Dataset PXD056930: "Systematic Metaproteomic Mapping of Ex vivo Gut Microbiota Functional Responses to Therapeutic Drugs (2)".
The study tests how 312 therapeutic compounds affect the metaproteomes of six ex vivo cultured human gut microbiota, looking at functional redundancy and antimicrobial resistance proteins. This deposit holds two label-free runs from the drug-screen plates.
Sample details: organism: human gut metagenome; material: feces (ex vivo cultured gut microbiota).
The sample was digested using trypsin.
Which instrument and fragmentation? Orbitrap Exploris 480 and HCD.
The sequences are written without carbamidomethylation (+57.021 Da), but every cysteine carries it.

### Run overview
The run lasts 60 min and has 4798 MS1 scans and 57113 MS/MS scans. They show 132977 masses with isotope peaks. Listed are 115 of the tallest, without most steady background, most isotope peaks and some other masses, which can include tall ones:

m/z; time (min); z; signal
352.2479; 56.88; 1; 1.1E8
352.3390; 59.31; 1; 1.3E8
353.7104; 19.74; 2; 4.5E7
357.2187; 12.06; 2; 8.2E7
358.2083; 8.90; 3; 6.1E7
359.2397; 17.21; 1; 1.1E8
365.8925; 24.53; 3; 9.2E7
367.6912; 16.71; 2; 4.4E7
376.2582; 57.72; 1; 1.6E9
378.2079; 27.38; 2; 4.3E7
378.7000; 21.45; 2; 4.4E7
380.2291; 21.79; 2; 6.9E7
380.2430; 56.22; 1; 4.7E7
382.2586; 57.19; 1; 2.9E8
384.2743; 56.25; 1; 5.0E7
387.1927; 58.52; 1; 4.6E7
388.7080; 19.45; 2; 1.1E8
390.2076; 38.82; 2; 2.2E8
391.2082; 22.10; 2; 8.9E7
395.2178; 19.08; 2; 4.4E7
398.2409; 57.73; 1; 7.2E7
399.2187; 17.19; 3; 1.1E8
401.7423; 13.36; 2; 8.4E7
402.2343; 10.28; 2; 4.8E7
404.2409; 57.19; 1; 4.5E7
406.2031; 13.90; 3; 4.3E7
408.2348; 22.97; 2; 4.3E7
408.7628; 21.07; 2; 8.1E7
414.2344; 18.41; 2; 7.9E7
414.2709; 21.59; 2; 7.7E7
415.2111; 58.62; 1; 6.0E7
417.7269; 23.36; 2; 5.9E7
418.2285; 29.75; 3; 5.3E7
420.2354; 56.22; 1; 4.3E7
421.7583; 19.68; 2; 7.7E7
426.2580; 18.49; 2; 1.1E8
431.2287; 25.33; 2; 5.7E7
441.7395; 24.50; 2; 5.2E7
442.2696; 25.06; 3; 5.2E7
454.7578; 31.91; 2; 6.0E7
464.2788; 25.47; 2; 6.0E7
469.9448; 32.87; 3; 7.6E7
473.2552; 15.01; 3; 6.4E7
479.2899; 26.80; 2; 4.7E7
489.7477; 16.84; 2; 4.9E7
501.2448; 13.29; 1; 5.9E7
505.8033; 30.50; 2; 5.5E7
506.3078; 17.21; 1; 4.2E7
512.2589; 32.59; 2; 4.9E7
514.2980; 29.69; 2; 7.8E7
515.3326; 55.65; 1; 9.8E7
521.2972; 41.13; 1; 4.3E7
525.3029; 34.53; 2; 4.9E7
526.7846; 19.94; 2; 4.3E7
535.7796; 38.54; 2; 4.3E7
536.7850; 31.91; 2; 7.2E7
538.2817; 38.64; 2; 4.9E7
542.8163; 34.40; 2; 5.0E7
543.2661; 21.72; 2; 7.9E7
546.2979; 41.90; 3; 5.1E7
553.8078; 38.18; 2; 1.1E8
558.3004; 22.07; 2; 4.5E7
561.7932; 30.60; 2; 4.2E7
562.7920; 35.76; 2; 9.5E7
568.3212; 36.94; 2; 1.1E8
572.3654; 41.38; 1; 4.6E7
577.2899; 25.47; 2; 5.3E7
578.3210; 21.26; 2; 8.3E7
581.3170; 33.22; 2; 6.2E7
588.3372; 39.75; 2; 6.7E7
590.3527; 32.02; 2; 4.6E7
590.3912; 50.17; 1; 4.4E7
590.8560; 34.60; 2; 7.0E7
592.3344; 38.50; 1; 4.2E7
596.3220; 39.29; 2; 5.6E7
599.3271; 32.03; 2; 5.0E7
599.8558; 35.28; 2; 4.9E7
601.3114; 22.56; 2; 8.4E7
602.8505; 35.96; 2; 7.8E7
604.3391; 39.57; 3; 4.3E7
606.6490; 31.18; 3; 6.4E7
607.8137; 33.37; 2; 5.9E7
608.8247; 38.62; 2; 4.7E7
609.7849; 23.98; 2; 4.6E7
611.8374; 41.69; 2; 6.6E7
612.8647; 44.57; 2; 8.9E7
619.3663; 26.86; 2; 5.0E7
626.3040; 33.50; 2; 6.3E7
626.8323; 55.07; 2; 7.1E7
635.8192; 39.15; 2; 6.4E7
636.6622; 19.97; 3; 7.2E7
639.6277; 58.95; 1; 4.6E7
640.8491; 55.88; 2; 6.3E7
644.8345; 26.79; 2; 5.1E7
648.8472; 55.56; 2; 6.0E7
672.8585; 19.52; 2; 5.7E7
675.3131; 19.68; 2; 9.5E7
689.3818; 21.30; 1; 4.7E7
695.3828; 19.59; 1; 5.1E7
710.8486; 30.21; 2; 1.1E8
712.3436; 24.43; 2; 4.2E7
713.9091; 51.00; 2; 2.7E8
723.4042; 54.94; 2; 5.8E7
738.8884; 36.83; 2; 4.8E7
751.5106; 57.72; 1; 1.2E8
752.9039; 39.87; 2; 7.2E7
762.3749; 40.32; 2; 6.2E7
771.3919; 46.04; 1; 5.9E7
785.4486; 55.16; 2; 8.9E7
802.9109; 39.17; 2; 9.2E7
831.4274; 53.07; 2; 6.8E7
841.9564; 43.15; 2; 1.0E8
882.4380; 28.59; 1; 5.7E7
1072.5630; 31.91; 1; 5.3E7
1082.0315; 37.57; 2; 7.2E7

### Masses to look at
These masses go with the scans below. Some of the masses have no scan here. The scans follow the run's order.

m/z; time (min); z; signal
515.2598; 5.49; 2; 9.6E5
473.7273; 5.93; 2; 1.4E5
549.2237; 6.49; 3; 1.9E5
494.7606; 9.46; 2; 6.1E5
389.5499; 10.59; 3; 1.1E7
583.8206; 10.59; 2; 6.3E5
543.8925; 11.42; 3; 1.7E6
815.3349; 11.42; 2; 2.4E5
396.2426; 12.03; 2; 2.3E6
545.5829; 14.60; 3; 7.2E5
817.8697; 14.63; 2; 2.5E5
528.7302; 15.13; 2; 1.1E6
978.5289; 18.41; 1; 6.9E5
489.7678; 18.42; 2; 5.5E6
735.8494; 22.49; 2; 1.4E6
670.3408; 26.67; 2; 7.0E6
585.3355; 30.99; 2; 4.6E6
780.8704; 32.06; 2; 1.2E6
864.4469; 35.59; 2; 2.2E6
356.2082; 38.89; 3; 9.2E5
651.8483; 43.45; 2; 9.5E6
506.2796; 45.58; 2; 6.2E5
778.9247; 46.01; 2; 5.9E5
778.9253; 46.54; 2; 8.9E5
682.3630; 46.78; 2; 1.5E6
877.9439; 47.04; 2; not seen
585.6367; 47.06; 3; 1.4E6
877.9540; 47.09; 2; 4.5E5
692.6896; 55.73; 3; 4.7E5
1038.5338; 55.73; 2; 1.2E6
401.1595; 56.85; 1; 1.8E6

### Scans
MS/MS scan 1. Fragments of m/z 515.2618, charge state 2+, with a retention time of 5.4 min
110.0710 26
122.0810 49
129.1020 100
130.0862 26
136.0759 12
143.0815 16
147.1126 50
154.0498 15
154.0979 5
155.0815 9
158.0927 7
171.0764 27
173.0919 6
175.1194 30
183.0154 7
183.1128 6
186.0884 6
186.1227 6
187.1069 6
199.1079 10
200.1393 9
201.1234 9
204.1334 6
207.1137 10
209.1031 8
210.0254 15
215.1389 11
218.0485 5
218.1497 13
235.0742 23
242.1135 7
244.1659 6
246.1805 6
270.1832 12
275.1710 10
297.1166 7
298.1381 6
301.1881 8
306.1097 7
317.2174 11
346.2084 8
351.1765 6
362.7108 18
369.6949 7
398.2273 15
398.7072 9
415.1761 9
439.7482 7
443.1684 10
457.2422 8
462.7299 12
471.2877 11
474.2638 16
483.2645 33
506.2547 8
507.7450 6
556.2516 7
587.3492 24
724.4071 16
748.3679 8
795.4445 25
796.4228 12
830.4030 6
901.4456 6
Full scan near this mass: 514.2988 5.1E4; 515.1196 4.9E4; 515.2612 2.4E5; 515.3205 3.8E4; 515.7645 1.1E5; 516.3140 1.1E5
Peak identities:
129.1020  y1-H2O
147.1126  y1
171.0764  b2-CH4SO
130.0862  y1-NH3
110.0710  immonium H
795.4445  y8
587.3492  y6
235.0742  b2
362.7108  y7^2
474.2638  y5
724.4071  y7
398.2273  y8^2
218.1497  y2
443.1684  b4
275.1710  y3
201.1234  y2-NH3
200.1393  y2-H2O
415.1761  a4
457.2422  y5-NH3
346.2084  y4
748.3679  b8-CH4SO
506.2547  p-H2O^2
306.1097  b3
556.2516  b5
242.1135  b3-CH4SO
Sequences that fit:
  SM[Oxidation]AHIQAGAK: firm, 99%

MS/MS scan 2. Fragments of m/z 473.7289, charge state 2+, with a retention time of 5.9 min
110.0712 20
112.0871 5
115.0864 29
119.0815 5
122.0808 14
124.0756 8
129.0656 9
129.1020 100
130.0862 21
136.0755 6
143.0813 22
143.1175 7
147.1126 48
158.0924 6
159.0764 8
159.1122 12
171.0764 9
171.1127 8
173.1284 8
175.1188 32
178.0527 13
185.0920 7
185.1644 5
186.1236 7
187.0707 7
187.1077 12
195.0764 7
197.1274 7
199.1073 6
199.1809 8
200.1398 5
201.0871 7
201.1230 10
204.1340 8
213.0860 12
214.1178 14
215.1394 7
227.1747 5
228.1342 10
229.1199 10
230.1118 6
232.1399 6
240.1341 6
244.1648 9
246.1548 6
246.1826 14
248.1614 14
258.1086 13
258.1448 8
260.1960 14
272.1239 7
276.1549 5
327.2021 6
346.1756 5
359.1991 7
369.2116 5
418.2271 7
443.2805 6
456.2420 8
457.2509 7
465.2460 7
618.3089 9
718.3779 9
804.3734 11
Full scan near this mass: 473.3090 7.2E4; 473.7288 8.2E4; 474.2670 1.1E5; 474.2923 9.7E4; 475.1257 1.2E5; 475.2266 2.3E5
Peak identities:
129.1020  y1-H2O
147.1126  y1
115.0864  a2
143.0813  b2
130.0862  y1-NH3
258.1086  b3
804.3734  y8
618.3089  y6
258.1448  y2-H2O
418.2271  y4
272.1239  int(AAE)
230.1118  a3
276.1549  y2
Sequences that fit:
  AADAAEAAEK: firm, 99%

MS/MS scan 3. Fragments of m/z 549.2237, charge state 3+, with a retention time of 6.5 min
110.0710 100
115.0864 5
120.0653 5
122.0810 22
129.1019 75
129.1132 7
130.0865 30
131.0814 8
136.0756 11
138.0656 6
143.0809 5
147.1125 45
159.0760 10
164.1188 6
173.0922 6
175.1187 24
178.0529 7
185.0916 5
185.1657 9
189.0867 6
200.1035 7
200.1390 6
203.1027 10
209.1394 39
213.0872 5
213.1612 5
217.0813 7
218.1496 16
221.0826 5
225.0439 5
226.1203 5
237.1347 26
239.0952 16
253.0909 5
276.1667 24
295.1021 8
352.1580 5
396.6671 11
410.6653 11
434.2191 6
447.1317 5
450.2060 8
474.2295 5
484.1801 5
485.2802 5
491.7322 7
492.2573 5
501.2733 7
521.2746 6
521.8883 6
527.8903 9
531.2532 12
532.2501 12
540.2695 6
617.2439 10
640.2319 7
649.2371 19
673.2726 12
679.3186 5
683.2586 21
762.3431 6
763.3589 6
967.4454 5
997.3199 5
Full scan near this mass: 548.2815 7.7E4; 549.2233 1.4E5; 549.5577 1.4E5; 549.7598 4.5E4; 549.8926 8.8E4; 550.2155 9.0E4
Peak identities:
110.0710  immonium H
129.1019  y1-H2O
147.1125  y1
209.1394  a2
130.0865  y1-NH3
237.1347  b2
683.2586  b6
649.2371  b11^2
218.1496  y2
532.2501  y5-H2O
410.6653  b7^2
527.8903  p-CH4SO^3
217.0813  int(SE)
640.2319  b11-H2O^2
200.1390  y2-H2O
189.0867  int(SE-CO)
762.3431  y7-CH4SO
679.3186  y6
484.1801  b8^2
352.1580  b3
253.0909  int(DH)
447.1317  int(DSED)
Sequences that fit:
  HVDSEDHM[Oxidation]ESNMAK: firm, 99%

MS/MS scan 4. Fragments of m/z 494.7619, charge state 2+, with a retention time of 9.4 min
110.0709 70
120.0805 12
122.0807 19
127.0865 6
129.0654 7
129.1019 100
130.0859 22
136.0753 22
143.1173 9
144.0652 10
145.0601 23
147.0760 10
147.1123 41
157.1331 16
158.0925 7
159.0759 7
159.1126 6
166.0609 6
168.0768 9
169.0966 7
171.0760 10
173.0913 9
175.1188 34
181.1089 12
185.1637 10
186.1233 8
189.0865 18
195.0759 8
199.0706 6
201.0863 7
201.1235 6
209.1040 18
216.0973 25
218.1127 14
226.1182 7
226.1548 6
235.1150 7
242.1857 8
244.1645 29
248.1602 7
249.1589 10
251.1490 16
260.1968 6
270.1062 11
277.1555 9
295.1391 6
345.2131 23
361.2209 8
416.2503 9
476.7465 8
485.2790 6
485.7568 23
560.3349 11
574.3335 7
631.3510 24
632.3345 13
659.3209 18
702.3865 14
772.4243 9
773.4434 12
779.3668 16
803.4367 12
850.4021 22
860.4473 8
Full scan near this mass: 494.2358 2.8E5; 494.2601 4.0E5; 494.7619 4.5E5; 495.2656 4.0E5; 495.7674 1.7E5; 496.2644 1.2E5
Peak identities:
175.1188  y1
631.3510  y6
485.7568  p-H2O^2
702.3865  y7
803.4367  y8
270.1062  b3-NH3
168.0768  b2-H2O
860.4473  y9
361.2209  y3
574.3335  y5
158.0925  a2
Sequences that fit:
  QGTAGNVSVR: firm, 99%

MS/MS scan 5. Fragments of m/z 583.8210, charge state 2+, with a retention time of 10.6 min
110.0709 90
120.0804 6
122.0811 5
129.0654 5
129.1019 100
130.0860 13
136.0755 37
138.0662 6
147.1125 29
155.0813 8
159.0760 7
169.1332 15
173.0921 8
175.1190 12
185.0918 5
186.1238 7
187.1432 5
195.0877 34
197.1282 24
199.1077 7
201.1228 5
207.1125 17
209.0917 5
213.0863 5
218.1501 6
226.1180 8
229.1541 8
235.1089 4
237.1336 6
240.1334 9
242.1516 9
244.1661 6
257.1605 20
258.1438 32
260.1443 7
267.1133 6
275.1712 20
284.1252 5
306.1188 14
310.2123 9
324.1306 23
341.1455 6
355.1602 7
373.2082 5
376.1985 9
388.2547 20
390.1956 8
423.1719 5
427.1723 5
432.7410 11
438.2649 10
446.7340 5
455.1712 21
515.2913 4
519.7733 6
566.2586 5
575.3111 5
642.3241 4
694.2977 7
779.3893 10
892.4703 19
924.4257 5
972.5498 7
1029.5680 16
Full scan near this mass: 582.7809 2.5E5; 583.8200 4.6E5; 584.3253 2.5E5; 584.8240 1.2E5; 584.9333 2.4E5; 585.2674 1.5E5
Peak identities:
129.1019  y1-H2O
110.0709  immonium H
195.0877  b2
258.1438  y2-NH3
147.1125  y1
197.1282  int(PV)
324.1306  b3
455.1712  b4
257.1605  y2-H2O
388.2547  y3
275.1712  y2
892.4703  b8
1029.5680  y9
169.1332  int(PV-CO)
306.1188  b3-H2O
130.0860  y1-NH3
779.3893  b7
242.1516  int(IQ)
310.2123  int(PVI)
390.1956  b7^2
972.5498  y8
260.1443  int(MK)
446.7340  b8^2
575.3111  p-NH3^2
427.1723  a4
515.2913  y9^2
Sequences that fit:
  HGEMKPVIQK: firm, 99%

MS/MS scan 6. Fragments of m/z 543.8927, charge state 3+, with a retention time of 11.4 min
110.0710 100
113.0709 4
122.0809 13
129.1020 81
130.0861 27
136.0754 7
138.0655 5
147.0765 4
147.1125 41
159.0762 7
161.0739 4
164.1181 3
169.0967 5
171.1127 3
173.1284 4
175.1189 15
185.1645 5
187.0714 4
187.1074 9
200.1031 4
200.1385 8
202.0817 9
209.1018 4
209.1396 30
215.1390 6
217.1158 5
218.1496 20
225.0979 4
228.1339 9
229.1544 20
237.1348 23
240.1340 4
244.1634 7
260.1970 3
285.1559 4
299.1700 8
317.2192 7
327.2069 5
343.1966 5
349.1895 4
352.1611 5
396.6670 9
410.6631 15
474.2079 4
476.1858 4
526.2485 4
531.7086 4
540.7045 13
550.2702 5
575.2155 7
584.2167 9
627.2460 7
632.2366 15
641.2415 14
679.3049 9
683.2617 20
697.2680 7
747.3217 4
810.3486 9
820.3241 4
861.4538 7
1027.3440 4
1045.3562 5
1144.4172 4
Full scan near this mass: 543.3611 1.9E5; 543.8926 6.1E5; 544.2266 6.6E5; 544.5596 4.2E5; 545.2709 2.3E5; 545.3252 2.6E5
Relative to scan 3, this peptide measures about 15.99 Da lighter. The peaks in common include that scan's b2, b3, b6, b7^2, y1, y2 and y6. Moved by the same mass, divided by the ion's charge: scan 3's b8^2 to 476.1858, b11^2 to 641.2415.
Peak identities:
110.0710  immonium H
129.1020  y1-H2O
147.1125  y1
209.1396  a2
130.0861  y1-NH3
237.1348  b2
218.1496  y2
683.2617  b6
410.6631  b7^2
632.2366  b11-H2O^2
641.2415  b11^2
540.7045  b9^2
810.3486  y7
202.0817  int(SN)
396.6670  y7-H2O^2
584.2167  b10^2
679.3049  y6
200.1385  y2-H2O
697.2680  y12^2
575.2155  b10-H2O^2
352.1611  b3
550.2702  y5
476.1858  b8^2
474.2079  y8^2
820.3241  b7
349.1895  y3
Sequences that fit:
  HVDSEDHMESNMAK: firm, 99%

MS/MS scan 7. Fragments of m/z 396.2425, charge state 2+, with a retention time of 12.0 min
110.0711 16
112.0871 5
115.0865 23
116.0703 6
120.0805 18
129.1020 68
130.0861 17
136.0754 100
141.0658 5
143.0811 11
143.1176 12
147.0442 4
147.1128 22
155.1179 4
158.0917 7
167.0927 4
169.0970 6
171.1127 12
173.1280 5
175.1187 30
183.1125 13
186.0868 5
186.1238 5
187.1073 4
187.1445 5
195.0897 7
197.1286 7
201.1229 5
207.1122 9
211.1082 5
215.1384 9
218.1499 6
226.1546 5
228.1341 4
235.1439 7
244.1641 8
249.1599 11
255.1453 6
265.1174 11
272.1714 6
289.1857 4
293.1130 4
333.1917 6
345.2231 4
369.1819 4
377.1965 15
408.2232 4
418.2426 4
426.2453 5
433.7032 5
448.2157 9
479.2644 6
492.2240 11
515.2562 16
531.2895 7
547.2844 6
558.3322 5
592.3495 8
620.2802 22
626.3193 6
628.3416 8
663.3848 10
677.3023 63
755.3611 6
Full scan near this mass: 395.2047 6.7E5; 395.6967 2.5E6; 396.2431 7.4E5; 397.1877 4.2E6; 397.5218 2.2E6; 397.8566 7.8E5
Peak identities:
129.1020  y1-H2O
147.1128  y1
120.0805  immonium F
130.0861  y1-NH3
183.1125  b2-NH3
663.3848  y6
592.3495  y5
628.3416  b6-NH3
479.2644  y4
408.2232  y3
Sequences that fit:
  KAIANFK: good, 85%
  anything else: speculative, 15%

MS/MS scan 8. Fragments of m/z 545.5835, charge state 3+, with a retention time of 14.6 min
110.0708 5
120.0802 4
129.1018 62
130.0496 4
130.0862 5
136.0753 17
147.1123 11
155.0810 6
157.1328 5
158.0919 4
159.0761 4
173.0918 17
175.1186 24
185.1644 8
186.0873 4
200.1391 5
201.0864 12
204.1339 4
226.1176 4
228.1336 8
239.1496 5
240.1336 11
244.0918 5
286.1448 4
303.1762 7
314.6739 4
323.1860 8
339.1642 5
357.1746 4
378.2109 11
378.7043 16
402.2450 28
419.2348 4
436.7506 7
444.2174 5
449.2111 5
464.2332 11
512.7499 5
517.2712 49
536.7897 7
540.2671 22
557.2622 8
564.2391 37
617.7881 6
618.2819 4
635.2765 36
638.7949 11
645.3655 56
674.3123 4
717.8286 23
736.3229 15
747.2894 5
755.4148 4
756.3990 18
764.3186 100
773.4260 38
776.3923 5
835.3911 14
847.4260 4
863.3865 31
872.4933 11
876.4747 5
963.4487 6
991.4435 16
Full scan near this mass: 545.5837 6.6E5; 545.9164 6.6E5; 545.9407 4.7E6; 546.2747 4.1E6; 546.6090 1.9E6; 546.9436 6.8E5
Peak identities:
175.1186  y1
717.8286  y13^2
136.0753  immonium Y
173.0918  a2
201.0864  b2
638.7949  y11^2
464.2332  y8^2
557.2622  y10^2
674.3123  y12^2
158.0919  y1-NH3
Sequences that fit:
  AESAYADACRPGNPR: good, 90%

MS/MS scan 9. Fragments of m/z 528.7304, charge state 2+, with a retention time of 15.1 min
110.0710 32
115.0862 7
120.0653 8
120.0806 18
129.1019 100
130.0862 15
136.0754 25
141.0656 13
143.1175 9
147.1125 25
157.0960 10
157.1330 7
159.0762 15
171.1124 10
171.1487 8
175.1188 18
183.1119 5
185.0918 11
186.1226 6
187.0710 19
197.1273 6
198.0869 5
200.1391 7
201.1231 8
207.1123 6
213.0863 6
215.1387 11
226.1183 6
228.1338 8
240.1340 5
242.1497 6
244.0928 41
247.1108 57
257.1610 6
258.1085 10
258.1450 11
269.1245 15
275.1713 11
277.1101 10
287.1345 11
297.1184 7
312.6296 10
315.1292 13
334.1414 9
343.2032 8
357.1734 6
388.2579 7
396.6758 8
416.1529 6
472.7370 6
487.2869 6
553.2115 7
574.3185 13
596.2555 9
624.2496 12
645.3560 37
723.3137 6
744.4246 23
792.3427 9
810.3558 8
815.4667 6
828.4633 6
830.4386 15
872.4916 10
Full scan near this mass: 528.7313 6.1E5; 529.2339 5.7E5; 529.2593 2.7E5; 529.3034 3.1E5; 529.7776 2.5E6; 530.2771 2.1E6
Peak identities:
247.1108  y2
110.0710  immonium H
136.0754  immonium Y
624.2496  b5
258.1450  int(AVS)
277.1101  b4^2
312.6296  b5^2
334.1414  y3
792.3427  b7-H2O
596.2555  a5
810.3558  b7
396.6758  b7-H2O^2
553.2115  b4
723.3137  b6
416.1529  b3
240.1340  int(AVS-H2O)
Sequences that fit:
  HYDHAVSPM: good, 95%

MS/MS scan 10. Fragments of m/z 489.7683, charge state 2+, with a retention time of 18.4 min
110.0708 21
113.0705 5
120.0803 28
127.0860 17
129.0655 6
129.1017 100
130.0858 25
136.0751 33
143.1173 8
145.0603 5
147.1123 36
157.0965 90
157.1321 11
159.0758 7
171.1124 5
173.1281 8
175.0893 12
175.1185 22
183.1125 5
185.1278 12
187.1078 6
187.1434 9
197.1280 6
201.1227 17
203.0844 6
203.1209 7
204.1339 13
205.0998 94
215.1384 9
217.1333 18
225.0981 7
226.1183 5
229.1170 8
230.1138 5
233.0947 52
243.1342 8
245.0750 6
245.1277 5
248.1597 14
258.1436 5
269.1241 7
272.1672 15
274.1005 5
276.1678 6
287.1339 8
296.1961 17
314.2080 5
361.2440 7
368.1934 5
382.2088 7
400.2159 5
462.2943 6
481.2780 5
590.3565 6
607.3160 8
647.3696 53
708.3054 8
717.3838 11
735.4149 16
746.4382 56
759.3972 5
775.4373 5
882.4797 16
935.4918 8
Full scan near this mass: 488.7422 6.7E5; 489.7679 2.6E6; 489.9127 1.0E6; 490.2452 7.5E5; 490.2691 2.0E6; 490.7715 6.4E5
Peak identities:
129.1017  y1-H2O
205.0998  a2
746.4382  y8
647.3696  y7
233.0947  b2
147.1123  y1
130.0858  y1-NH3
248.1597  y2
287.1339  int(GGAT)
361.2440  y3
462.2943  y4
230.1138  int(GAT)
Sequences that fit:
  TMVGGATLTK: firm, 99%

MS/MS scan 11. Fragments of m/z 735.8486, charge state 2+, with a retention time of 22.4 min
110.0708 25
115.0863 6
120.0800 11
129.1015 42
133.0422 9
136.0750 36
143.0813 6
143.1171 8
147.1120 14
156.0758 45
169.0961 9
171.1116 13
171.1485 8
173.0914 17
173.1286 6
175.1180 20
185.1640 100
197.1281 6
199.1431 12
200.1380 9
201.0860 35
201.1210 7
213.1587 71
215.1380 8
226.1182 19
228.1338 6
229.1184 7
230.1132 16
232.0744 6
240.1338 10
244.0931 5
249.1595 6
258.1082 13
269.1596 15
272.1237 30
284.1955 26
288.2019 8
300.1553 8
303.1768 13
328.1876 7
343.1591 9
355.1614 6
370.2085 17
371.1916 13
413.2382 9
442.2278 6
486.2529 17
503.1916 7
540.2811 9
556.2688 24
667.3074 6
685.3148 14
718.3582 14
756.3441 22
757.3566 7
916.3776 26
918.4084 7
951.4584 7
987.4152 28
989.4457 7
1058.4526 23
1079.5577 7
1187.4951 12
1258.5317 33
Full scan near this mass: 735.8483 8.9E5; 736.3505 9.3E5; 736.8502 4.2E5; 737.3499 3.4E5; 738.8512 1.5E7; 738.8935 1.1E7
Peak identities:
185.1640  a2
213.1587  b2
156.0758  y1
201.0860  int(AE)
1258.5317  y12
272.1237  int(AEA)
987.4152  y9
916.3776  y8
284.1955  b3
110.0708  immonium H
556.2688  y5
1058.4526  y10
756.3441  y7
173.0914  int(AE-CO)
370.2085  y3
269.1596  y2
685.3148  y6
371.1916  int(VAEA)
258.1082  int(AEG)
171.1116  int(VA)
1187.4951  y11
343.1591  int(AEAA)
413.2382  b4
133.0422  immonium C(cam)
143.1171  int(VA-CO)
215.1380  int(TI)
300.1553  int(VAE)
197.1281  int(TI-H2O)
115.0863  int(AA-CO)
232.0744  int(AC)
667.3074  y6-H2O
143.0813  int(AA)
Sequences that fit:
  IVAEAACAEGETIH: fair, 70%
  LVAEAACAEGETIH: speculative, 30%

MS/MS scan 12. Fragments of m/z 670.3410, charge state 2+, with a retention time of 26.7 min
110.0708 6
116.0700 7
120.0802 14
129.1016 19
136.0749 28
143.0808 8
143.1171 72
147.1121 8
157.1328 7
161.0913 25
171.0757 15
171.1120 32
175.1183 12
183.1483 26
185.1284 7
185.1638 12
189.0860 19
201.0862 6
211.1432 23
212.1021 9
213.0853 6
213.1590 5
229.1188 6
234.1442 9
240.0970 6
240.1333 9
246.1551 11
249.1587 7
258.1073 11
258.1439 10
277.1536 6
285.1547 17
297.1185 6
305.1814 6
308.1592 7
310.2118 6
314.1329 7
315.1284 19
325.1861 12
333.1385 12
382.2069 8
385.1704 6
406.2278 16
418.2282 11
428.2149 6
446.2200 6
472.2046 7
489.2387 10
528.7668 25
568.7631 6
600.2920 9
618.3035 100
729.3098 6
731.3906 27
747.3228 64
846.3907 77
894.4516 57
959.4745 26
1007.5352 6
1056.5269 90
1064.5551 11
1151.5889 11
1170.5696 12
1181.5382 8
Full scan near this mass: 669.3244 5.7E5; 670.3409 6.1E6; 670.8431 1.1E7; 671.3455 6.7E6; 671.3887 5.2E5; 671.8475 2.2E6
Peak identities:
618.3035  y6
894.4516  y8
136.0749  immonium Y
731.3906  y7
161.0913  a2
189.0860  b2
315.1284  b4-H2O
129.1016  y1-H2O
406.2278  y4
171.0757  b2-H2O
333.1385  b4
1151.5889  y11
1064.5551  y10
258.1073  b3-H2O
418.2282  a5
258.1439  int(SGI)
600.2920  y6-H2O
240.1333  int(SGI-H2O)
234.1442  y2
147.1121  y1
472.2046  int(PDTAS)
314.1329  int(PDT)
385.1704  int(PDTA)
446.2200  b5
305.1814  y3
428.2149  b5-H2O
1007.5352  y9
Sequences that fit:
  TSSGIYLPDTASK: firm, 99%

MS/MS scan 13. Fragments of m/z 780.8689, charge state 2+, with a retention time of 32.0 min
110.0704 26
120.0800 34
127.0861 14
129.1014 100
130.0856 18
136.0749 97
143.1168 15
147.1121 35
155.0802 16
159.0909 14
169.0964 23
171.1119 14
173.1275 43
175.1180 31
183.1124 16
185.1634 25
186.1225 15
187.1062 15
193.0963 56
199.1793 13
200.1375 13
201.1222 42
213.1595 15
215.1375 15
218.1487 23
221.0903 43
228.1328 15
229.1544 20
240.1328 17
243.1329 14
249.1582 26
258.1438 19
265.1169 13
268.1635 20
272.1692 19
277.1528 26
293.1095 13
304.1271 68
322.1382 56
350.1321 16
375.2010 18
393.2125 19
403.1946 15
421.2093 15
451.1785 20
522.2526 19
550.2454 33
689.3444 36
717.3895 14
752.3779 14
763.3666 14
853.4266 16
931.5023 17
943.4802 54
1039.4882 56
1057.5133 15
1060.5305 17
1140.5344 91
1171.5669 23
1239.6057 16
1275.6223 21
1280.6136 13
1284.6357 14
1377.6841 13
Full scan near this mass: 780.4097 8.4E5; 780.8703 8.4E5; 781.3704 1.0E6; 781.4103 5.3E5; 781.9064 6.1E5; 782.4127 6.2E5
Peak identities:
129.1014  y1-H2O
136.0749  immonium Y
1140.5344  y10
304.1271  b3-H2O
322.1382  b3
1039.4882  y9
193.0963  a2
221.0903  b2
201.1222  y2-NH3
147.1121  y1
218.1487  y2
451.1785  int(GQ[Deamidated]TY)
393.2125  a4
522.2526  b5
258.1438  int(VTG)
130.0856  y1-NH3
240.1328  int(VTG-H2O)
1239.6057  y11
853.4266  y7
403.1946  b4-H2O
215.1375  int(EL-CO)
421.2093  b4
752.3779  y6
243.1329  int(EL)
200.1375  y2-H2O
265.1169  int(YT)
293.1095  int(YE)
Sequences that fit:
  GYTVTGQ[Deamidated]TYEELAK: good, 90%

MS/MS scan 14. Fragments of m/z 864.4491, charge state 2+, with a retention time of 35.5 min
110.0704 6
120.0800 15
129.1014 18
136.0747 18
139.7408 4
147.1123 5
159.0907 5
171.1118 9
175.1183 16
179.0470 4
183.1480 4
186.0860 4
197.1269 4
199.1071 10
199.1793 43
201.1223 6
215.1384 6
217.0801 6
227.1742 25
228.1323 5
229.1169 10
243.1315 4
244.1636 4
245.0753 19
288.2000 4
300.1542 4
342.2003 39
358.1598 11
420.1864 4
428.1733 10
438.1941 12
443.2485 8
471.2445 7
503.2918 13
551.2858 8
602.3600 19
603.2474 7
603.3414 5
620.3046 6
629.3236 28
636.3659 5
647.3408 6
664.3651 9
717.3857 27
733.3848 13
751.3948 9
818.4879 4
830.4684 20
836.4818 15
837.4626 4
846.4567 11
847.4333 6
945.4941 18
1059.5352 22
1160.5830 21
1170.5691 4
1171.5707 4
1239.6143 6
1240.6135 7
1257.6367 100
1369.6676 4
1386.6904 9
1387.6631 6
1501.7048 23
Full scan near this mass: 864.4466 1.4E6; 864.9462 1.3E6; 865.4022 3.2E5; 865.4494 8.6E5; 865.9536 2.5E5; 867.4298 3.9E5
Peak identities:
1257.6367  y11
199.1793  a2
342.2003  b3
629.3236  y11^2
717.3857  y6
227.1742  b2
1501.7048  y13
1059.5352  y9
1160.5830  y10
830.4684  y7
245.0753  int(DE)
602.3600  y5
945.4941  y8
175.1183  y1
503.2918  y4
358.1598  int(LDE)
428.1733  int(PTND)
229.1169  int(LD)
199.1071  int(PT)
1386.6904  y12
171.1118  int(PT-CO)
443.2485  a4
1240.6135  y11-NH3
471.2445  b4
201.1223  int(LD-CO)
215.1384  int(TL)
217.0801  int(DE-CO)
288.2000  y2
197.1269  int(TL-H2O)
Sequences that fit:
  LLDEPTNDIDVNTLR: firm, 99%

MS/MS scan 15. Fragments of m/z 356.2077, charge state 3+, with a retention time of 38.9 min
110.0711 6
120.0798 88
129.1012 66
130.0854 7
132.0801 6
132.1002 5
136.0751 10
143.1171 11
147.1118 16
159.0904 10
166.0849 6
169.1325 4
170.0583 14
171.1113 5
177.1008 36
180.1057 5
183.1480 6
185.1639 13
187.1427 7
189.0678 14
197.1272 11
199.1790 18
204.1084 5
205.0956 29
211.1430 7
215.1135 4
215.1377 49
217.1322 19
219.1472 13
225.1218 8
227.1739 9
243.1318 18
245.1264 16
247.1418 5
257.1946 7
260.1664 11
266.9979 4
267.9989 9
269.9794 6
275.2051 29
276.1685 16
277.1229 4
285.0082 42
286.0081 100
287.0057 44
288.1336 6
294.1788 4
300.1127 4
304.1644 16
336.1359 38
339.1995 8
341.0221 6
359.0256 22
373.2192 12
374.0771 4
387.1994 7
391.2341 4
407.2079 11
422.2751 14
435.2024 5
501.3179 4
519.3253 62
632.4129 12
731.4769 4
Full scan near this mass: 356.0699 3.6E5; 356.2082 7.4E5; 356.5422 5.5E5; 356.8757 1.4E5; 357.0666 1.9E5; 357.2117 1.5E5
Peak identities:
120.0798  immonium F
129.1012  y1-H2O
519.3253  y4
336.1359  b3
275.2051  y2
304.1644  int(GFV)
147.1118  y1
422.2751  y3
189.0678  b2
632.4129  y5
373.2192  int(PFK)
260.1664  y4^2
407.2079  a4
130.0854  y1-NH3
257.1946  y2-H2O
435.2024  b4
731.4769  y6
501.3179  y4-H2O
Sequences that fit:
  MGFVIPFKK: firm, 99%

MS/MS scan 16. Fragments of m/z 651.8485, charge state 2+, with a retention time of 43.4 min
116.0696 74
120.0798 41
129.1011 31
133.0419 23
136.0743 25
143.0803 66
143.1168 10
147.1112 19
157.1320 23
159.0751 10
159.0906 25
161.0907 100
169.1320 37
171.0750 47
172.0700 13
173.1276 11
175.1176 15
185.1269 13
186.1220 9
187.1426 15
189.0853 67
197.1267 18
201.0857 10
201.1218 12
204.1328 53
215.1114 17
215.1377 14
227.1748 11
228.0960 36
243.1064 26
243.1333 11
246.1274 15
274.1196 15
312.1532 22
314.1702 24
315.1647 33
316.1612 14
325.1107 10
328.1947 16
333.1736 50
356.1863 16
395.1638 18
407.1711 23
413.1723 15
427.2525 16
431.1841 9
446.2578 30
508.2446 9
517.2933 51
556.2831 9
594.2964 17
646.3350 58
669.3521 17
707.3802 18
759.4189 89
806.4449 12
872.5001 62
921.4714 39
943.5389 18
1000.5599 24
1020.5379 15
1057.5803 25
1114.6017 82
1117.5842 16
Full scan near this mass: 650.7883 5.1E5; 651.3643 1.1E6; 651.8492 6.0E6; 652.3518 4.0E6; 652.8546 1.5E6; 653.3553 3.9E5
Peak identities:
161.0907  a2
759.4189  y7
1114.6017  y12
189.0853  b2
872.5001  y8
646.3350  y6
204.1328  y2
517.2933  y5
333.1736  y3
171.0750  b2-H2O
228.0960  b3-H2O
315.1647  y3-H2O
129.1011  y1-H2O
446.2578  y4
243.1064  int(GGGA)
1057.5803  y11
314.1702  int(LEA)
1000.5599  y10
157.1320  int(AL-CO)
147.1112  y1
943.5389  y9
427.2525  int(ALLE)
413.1723  b6-H2O
215.1377  int(LE-CO)
185.1269  int(AL)
172.0700  int(GGG)
243.1333  int(LE)
227.1748  int(LL)
201.0857  int(EA)
159.0751  int(TG)
431.1841  b6
186.1220  y2-H2O
Sequences that fit:
  STGGGALLEAIEGK: firm, 99%

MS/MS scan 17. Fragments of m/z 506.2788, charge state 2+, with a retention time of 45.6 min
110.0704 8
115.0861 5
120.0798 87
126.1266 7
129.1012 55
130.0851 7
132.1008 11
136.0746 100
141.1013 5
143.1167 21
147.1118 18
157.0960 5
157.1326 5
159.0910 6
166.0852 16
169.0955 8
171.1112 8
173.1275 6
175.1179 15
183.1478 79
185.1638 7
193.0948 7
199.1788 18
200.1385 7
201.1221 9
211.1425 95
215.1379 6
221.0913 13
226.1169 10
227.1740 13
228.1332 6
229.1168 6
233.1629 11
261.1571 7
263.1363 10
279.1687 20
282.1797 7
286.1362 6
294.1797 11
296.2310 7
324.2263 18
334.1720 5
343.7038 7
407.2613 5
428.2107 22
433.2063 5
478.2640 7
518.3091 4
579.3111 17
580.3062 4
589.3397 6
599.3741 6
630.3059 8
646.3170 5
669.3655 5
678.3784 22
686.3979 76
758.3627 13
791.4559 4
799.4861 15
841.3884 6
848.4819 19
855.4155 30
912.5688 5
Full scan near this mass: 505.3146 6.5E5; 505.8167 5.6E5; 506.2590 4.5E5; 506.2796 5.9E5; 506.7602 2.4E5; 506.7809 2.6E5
Peak identities:
136.0746  immonium Y
120.0798  immonium F
129.1012  y1-H2O
678.3784  y6
848.4819  y8
147.1118  y1
579.3111  y5
221.0913  b2
294.1797  y2
193.0948  a2
130.0851  y1-NH3
286.1362  int(GDL)
407.2613  y3
433.2063  int(GDLF)
334.1720  b3
791.4559  y7
Sequences that fit:
  YGIVGDLFK: good, 95%

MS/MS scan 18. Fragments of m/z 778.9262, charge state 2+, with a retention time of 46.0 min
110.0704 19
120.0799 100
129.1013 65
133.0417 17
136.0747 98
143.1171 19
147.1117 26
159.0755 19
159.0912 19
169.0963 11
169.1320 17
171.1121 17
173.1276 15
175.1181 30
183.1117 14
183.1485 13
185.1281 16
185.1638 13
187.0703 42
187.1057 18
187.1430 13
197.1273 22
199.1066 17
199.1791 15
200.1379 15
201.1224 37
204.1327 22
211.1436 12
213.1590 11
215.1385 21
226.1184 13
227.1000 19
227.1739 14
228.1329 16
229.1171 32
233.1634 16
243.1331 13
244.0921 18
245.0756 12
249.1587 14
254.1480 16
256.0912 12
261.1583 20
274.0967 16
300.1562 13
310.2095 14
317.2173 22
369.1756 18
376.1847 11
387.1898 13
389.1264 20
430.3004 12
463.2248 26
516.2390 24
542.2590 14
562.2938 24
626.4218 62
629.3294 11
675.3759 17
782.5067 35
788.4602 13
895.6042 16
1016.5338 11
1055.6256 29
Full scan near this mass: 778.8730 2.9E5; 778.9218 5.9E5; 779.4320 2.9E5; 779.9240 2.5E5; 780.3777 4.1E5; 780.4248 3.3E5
Peak identities:
129.1013  y1-H2O
626.4218  y6
187.0703  b2
782.5067  y8
1055.6256  y10
147.1117  y1
204.1327  y2
317.2173  y3
389.1264  b4
159.0755  a2
187.1057  y2-NH3
133.0417  immonium C(cam)
274.0967  b3
895.6042  y9
254.1480  int(GVP)
310.2095  int(PVI)
256.0912  b3-H2O
430.3004  y4
Sequences that fit:
  GESDLCIGVPVILGK: tentative, 50%
  GESDICIGVPVILGK: tentative, 50%

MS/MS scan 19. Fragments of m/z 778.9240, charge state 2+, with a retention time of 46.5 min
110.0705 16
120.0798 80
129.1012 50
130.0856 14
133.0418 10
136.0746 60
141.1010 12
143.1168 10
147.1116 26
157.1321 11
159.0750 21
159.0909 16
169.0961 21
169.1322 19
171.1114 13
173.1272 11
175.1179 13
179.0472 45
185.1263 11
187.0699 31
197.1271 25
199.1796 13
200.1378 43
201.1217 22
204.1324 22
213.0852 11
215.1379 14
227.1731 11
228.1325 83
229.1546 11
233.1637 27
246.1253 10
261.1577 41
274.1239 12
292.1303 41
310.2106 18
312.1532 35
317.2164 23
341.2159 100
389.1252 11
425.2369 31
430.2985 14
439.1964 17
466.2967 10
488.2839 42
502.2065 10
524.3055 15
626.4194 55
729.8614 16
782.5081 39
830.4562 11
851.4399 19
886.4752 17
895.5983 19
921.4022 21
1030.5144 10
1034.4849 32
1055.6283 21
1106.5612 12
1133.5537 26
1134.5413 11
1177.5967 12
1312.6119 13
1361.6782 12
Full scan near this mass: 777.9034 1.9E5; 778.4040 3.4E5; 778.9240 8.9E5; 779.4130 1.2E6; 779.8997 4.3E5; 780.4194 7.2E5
Peak identities:
626.4194  y6
129.1012  y1-H2O
782.5081  y8
187.0699  b2
147.1116  y1
317.2164  y3
204.1324  y2
159.0750  a2
1055.6283  y10
895.5983  y9
430.2985  y4
130.0856  y1-NH3
389.1252  b4
133.0418  immonium C(cam)
502.2065  b5
Sequences that fit:
  GESDLCIGVPVILGK: tentative, 50%
  GESDICIGVPVILGK: tentative, 50%

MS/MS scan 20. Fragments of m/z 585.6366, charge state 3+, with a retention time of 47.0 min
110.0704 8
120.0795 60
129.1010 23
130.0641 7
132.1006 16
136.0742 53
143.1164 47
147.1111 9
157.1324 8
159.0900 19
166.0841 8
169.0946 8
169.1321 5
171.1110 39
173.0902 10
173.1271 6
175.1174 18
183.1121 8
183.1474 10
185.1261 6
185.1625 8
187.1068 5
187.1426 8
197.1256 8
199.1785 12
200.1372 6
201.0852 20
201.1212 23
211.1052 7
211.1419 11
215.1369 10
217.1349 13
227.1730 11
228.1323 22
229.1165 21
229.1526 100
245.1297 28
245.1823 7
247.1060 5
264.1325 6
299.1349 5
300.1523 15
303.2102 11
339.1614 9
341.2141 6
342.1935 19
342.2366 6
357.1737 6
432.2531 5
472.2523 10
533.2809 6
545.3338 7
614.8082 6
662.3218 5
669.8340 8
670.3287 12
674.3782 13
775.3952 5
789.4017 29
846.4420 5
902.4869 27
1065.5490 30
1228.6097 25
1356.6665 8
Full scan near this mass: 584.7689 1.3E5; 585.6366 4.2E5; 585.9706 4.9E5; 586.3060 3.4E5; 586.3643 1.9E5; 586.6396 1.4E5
Peak identities:
136.0742  immonium Y
143.1164  a2
171.1110  b2
1065.5490  y8
789.4017  y6
902.4869  y7
1228.6097  y9
175.1174  y1
300.1523  b3
674.3782  y5
670.3287  y10-NH3^2
303.2102  y2
339.1614  int(EVQ-H2O)
1356.6665  y10
669.8340  y10-H2O^2
545.3338  y4
533.2809  y8^2
614.8082  y9^2
357.1737  int(EVQ)
432.2531  y3
Sequences that fit:
  VAEVQYYLDEIEKR: firm, 99%

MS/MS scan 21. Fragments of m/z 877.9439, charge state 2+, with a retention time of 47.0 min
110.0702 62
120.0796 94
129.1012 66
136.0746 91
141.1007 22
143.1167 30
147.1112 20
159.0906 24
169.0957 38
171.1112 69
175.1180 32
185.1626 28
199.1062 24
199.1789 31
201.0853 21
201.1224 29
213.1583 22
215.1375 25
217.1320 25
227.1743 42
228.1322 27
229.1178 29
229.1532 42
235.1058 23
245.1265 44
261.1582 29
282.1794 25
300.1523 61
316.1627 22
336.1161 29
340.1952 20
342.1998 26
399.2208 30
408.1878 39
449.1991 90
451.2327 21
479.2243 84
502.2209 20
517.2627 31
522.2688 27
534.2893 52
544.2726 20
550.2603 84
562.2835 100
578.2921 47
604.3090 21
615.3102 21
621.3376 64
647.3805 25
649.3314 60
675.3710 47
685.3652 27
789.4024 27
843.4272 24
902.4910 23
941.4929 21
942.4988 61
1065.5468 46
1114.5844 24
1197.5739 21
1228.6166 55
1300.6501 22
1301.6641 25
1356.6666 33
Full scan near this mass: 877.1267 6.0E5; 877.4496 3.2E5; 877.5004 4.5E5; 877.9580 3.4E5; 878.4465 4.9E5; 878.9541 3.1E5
The same neutral mass as scan 20, at another charge and at about the same time. The peaks in common include scan 20's b2, b3, y1, y6, y7, y8, y9 and y10.
Peak identities:
136.0746  immonium Y
171.1112  b2
300.1523  b3
1228.6166  y9
1065.5468  y8
1356.6666  y10
175.1180  y1
143.1167  a2
399.2208  b4
789.4024  y6
902.4910  y7
Sequences that fit:
  VAEVQYYLDEIEKR: good, 90%

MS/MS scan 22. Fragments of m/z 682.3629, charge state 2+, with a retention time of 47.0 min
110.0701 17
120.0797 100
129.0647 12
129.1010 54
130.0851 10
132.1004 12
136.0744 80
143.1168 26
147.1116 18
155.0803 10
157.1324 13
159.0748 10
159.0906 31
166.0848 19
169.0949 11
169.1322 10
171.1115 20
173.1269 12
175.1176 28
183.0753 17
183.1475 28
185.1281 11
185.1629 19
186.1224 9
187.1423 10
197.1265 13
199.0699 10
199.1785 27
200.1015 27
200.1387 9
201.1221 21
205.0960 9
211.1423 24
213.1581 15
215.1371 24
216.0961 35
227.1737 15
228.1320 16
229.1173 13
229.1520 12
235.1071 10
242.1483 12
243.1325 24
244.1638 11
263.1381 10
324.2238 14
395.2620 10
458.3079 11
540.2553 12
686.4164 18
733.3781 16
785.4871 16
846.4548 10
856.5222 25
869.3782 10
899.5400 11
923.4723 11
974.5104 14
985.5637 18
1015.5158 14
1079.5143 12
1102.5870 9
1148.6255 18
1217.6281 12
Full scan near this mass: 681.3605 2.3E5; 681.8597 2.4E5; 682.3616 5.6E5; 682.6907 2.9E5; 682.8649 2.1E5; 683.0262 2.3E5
Peak identities:
136.0744  immonium Y
216.0961  b2
175.1176  y1
856.5222  y8
985.5637  y9
686.4164  y6
1148.6255  y10
785.4871  y7
458.3079  y4
199.0699  b2-NH3
Sequences that fit:
  TNYEAVLDVALR: firm, 99%

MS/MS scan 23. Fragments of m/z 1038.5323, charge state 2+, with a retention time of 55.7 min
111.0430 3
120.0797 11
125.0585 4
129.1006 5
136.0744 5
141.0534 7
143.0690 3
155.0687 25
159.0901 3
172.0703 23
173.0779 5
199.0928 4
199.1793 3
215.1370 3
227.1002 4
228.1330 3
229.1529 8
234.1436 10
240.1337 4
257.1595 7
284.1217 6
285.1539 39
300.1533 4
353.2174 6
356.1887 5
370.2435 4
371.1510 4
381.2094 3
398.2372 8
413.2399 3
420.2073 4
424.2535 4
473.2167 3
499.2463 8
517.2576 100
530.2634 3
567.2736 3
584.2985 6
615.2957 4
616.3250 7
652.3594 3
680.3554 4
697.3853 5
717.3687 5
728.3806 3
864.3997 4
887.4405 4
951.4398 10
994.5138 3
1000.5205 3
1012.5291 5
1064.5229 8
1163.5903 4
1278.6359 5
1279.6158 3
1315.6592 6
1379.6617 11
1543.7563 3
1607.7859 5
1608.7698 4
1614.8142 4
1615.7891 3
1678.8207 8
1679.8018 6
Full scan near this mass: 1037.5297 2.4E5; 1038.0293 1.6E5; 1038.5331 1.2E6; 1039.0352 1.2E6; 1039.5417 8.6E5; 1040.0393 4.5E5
Peak identities:
517.2576  y5
285.1539  b3
172.0703  b2
1379.6617  y13
234.1436  y2
951.4398  y9
499.2463  y5-H2O
398.2372  b4
1064.5229  y10
1678.8207  y16
257.1595  a3
616.3250  y6
284.1217  int(PGE)
1315.6592  y13-CH4SO
584.2985  b6
1607.7859  y15
697.3853  b7
129.1006  y1-H2O
1012.5291  b10
717.3687  y7
680.3554  b7-NH3
887.4405  y17-H2O^2
420.2073  y4
371.1510  int(PGES)
300.1533  int(IAD)
370.2435  a4
1163.5903  y11
864.3997  y8
1614.8142  y16-CH4SO
1000.5205  y10-CH4SO
994.5138  b10-H2O
567.2736  b6-NH3
215.1370  int(IT)
413.2399  int(LIAD)
228.1330  int(NL)
381.2094  b4-NH3
Sequences that fit:
  GNLIADITDVLSM[Oxidation]TVPGESK: firm, 99%

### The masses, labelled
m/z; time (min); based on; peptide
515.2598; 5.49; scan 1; SM[Oxidation]AHIQAGAK
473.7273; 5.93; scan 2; AADAAEAAEK
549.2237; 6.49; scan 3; HVDSEDHM[Oxidation]ESNMAK
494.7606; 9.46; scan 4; QGTAGNVSVR
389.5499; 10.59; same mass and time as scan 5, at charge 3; HGEMKPVIQK
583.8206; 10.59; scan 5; HGEMKPVIQK
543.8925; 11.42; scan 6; HVDSEDHMESNMAK
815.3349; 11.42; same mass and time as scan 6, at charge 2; HVDSEDHMESNMAK
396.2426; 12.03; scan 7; KAIANFK
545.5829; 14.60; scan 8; AESAYADACRPGNPR
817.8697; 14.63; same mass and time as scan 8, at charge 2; AESAYADACRPGNPR
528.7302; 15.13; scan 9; HYDHAVSPM
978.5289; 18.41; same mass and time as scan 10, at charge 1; TMVGGATLTK
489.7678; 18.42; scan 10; TMVGGATLTK
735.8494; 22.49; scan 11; IVAEAACAEGETIH (I or L uncertain)
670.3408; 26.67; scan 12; TSSGIYLPDTASK
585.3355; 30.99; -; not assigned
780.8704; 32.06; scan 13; GYTVTGQ[Deamidated]TYEELAK
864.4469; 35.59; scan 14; LLDEPTNDIDVNTLR
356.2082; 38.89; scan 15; MGFVIPFKK
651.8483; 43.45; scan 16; STGGGALLEAIEGK
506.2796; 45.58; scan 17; YGIVGDLFK
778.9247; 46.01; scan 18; GESDLCIGVPVILGK (I or L uncertain)
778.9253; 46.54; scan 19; GESDLCIGVPVILGK (I or L uncertain)
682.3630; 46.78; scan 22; TNYEAVLDVALR
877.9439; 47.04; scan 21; VAEVQYYLDEIEKR
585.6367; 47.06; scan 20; VAEVQYYLDEIEKR
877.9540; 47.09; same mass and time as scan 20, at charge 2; VAEVQYYLDEIEKR
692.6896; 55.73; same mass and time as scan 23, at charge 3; GNLIADITDVLSM[Oxidation]TVPGESK
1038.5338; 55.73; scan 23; GNLIADITDVLSM[Oxidation]TVPGESK
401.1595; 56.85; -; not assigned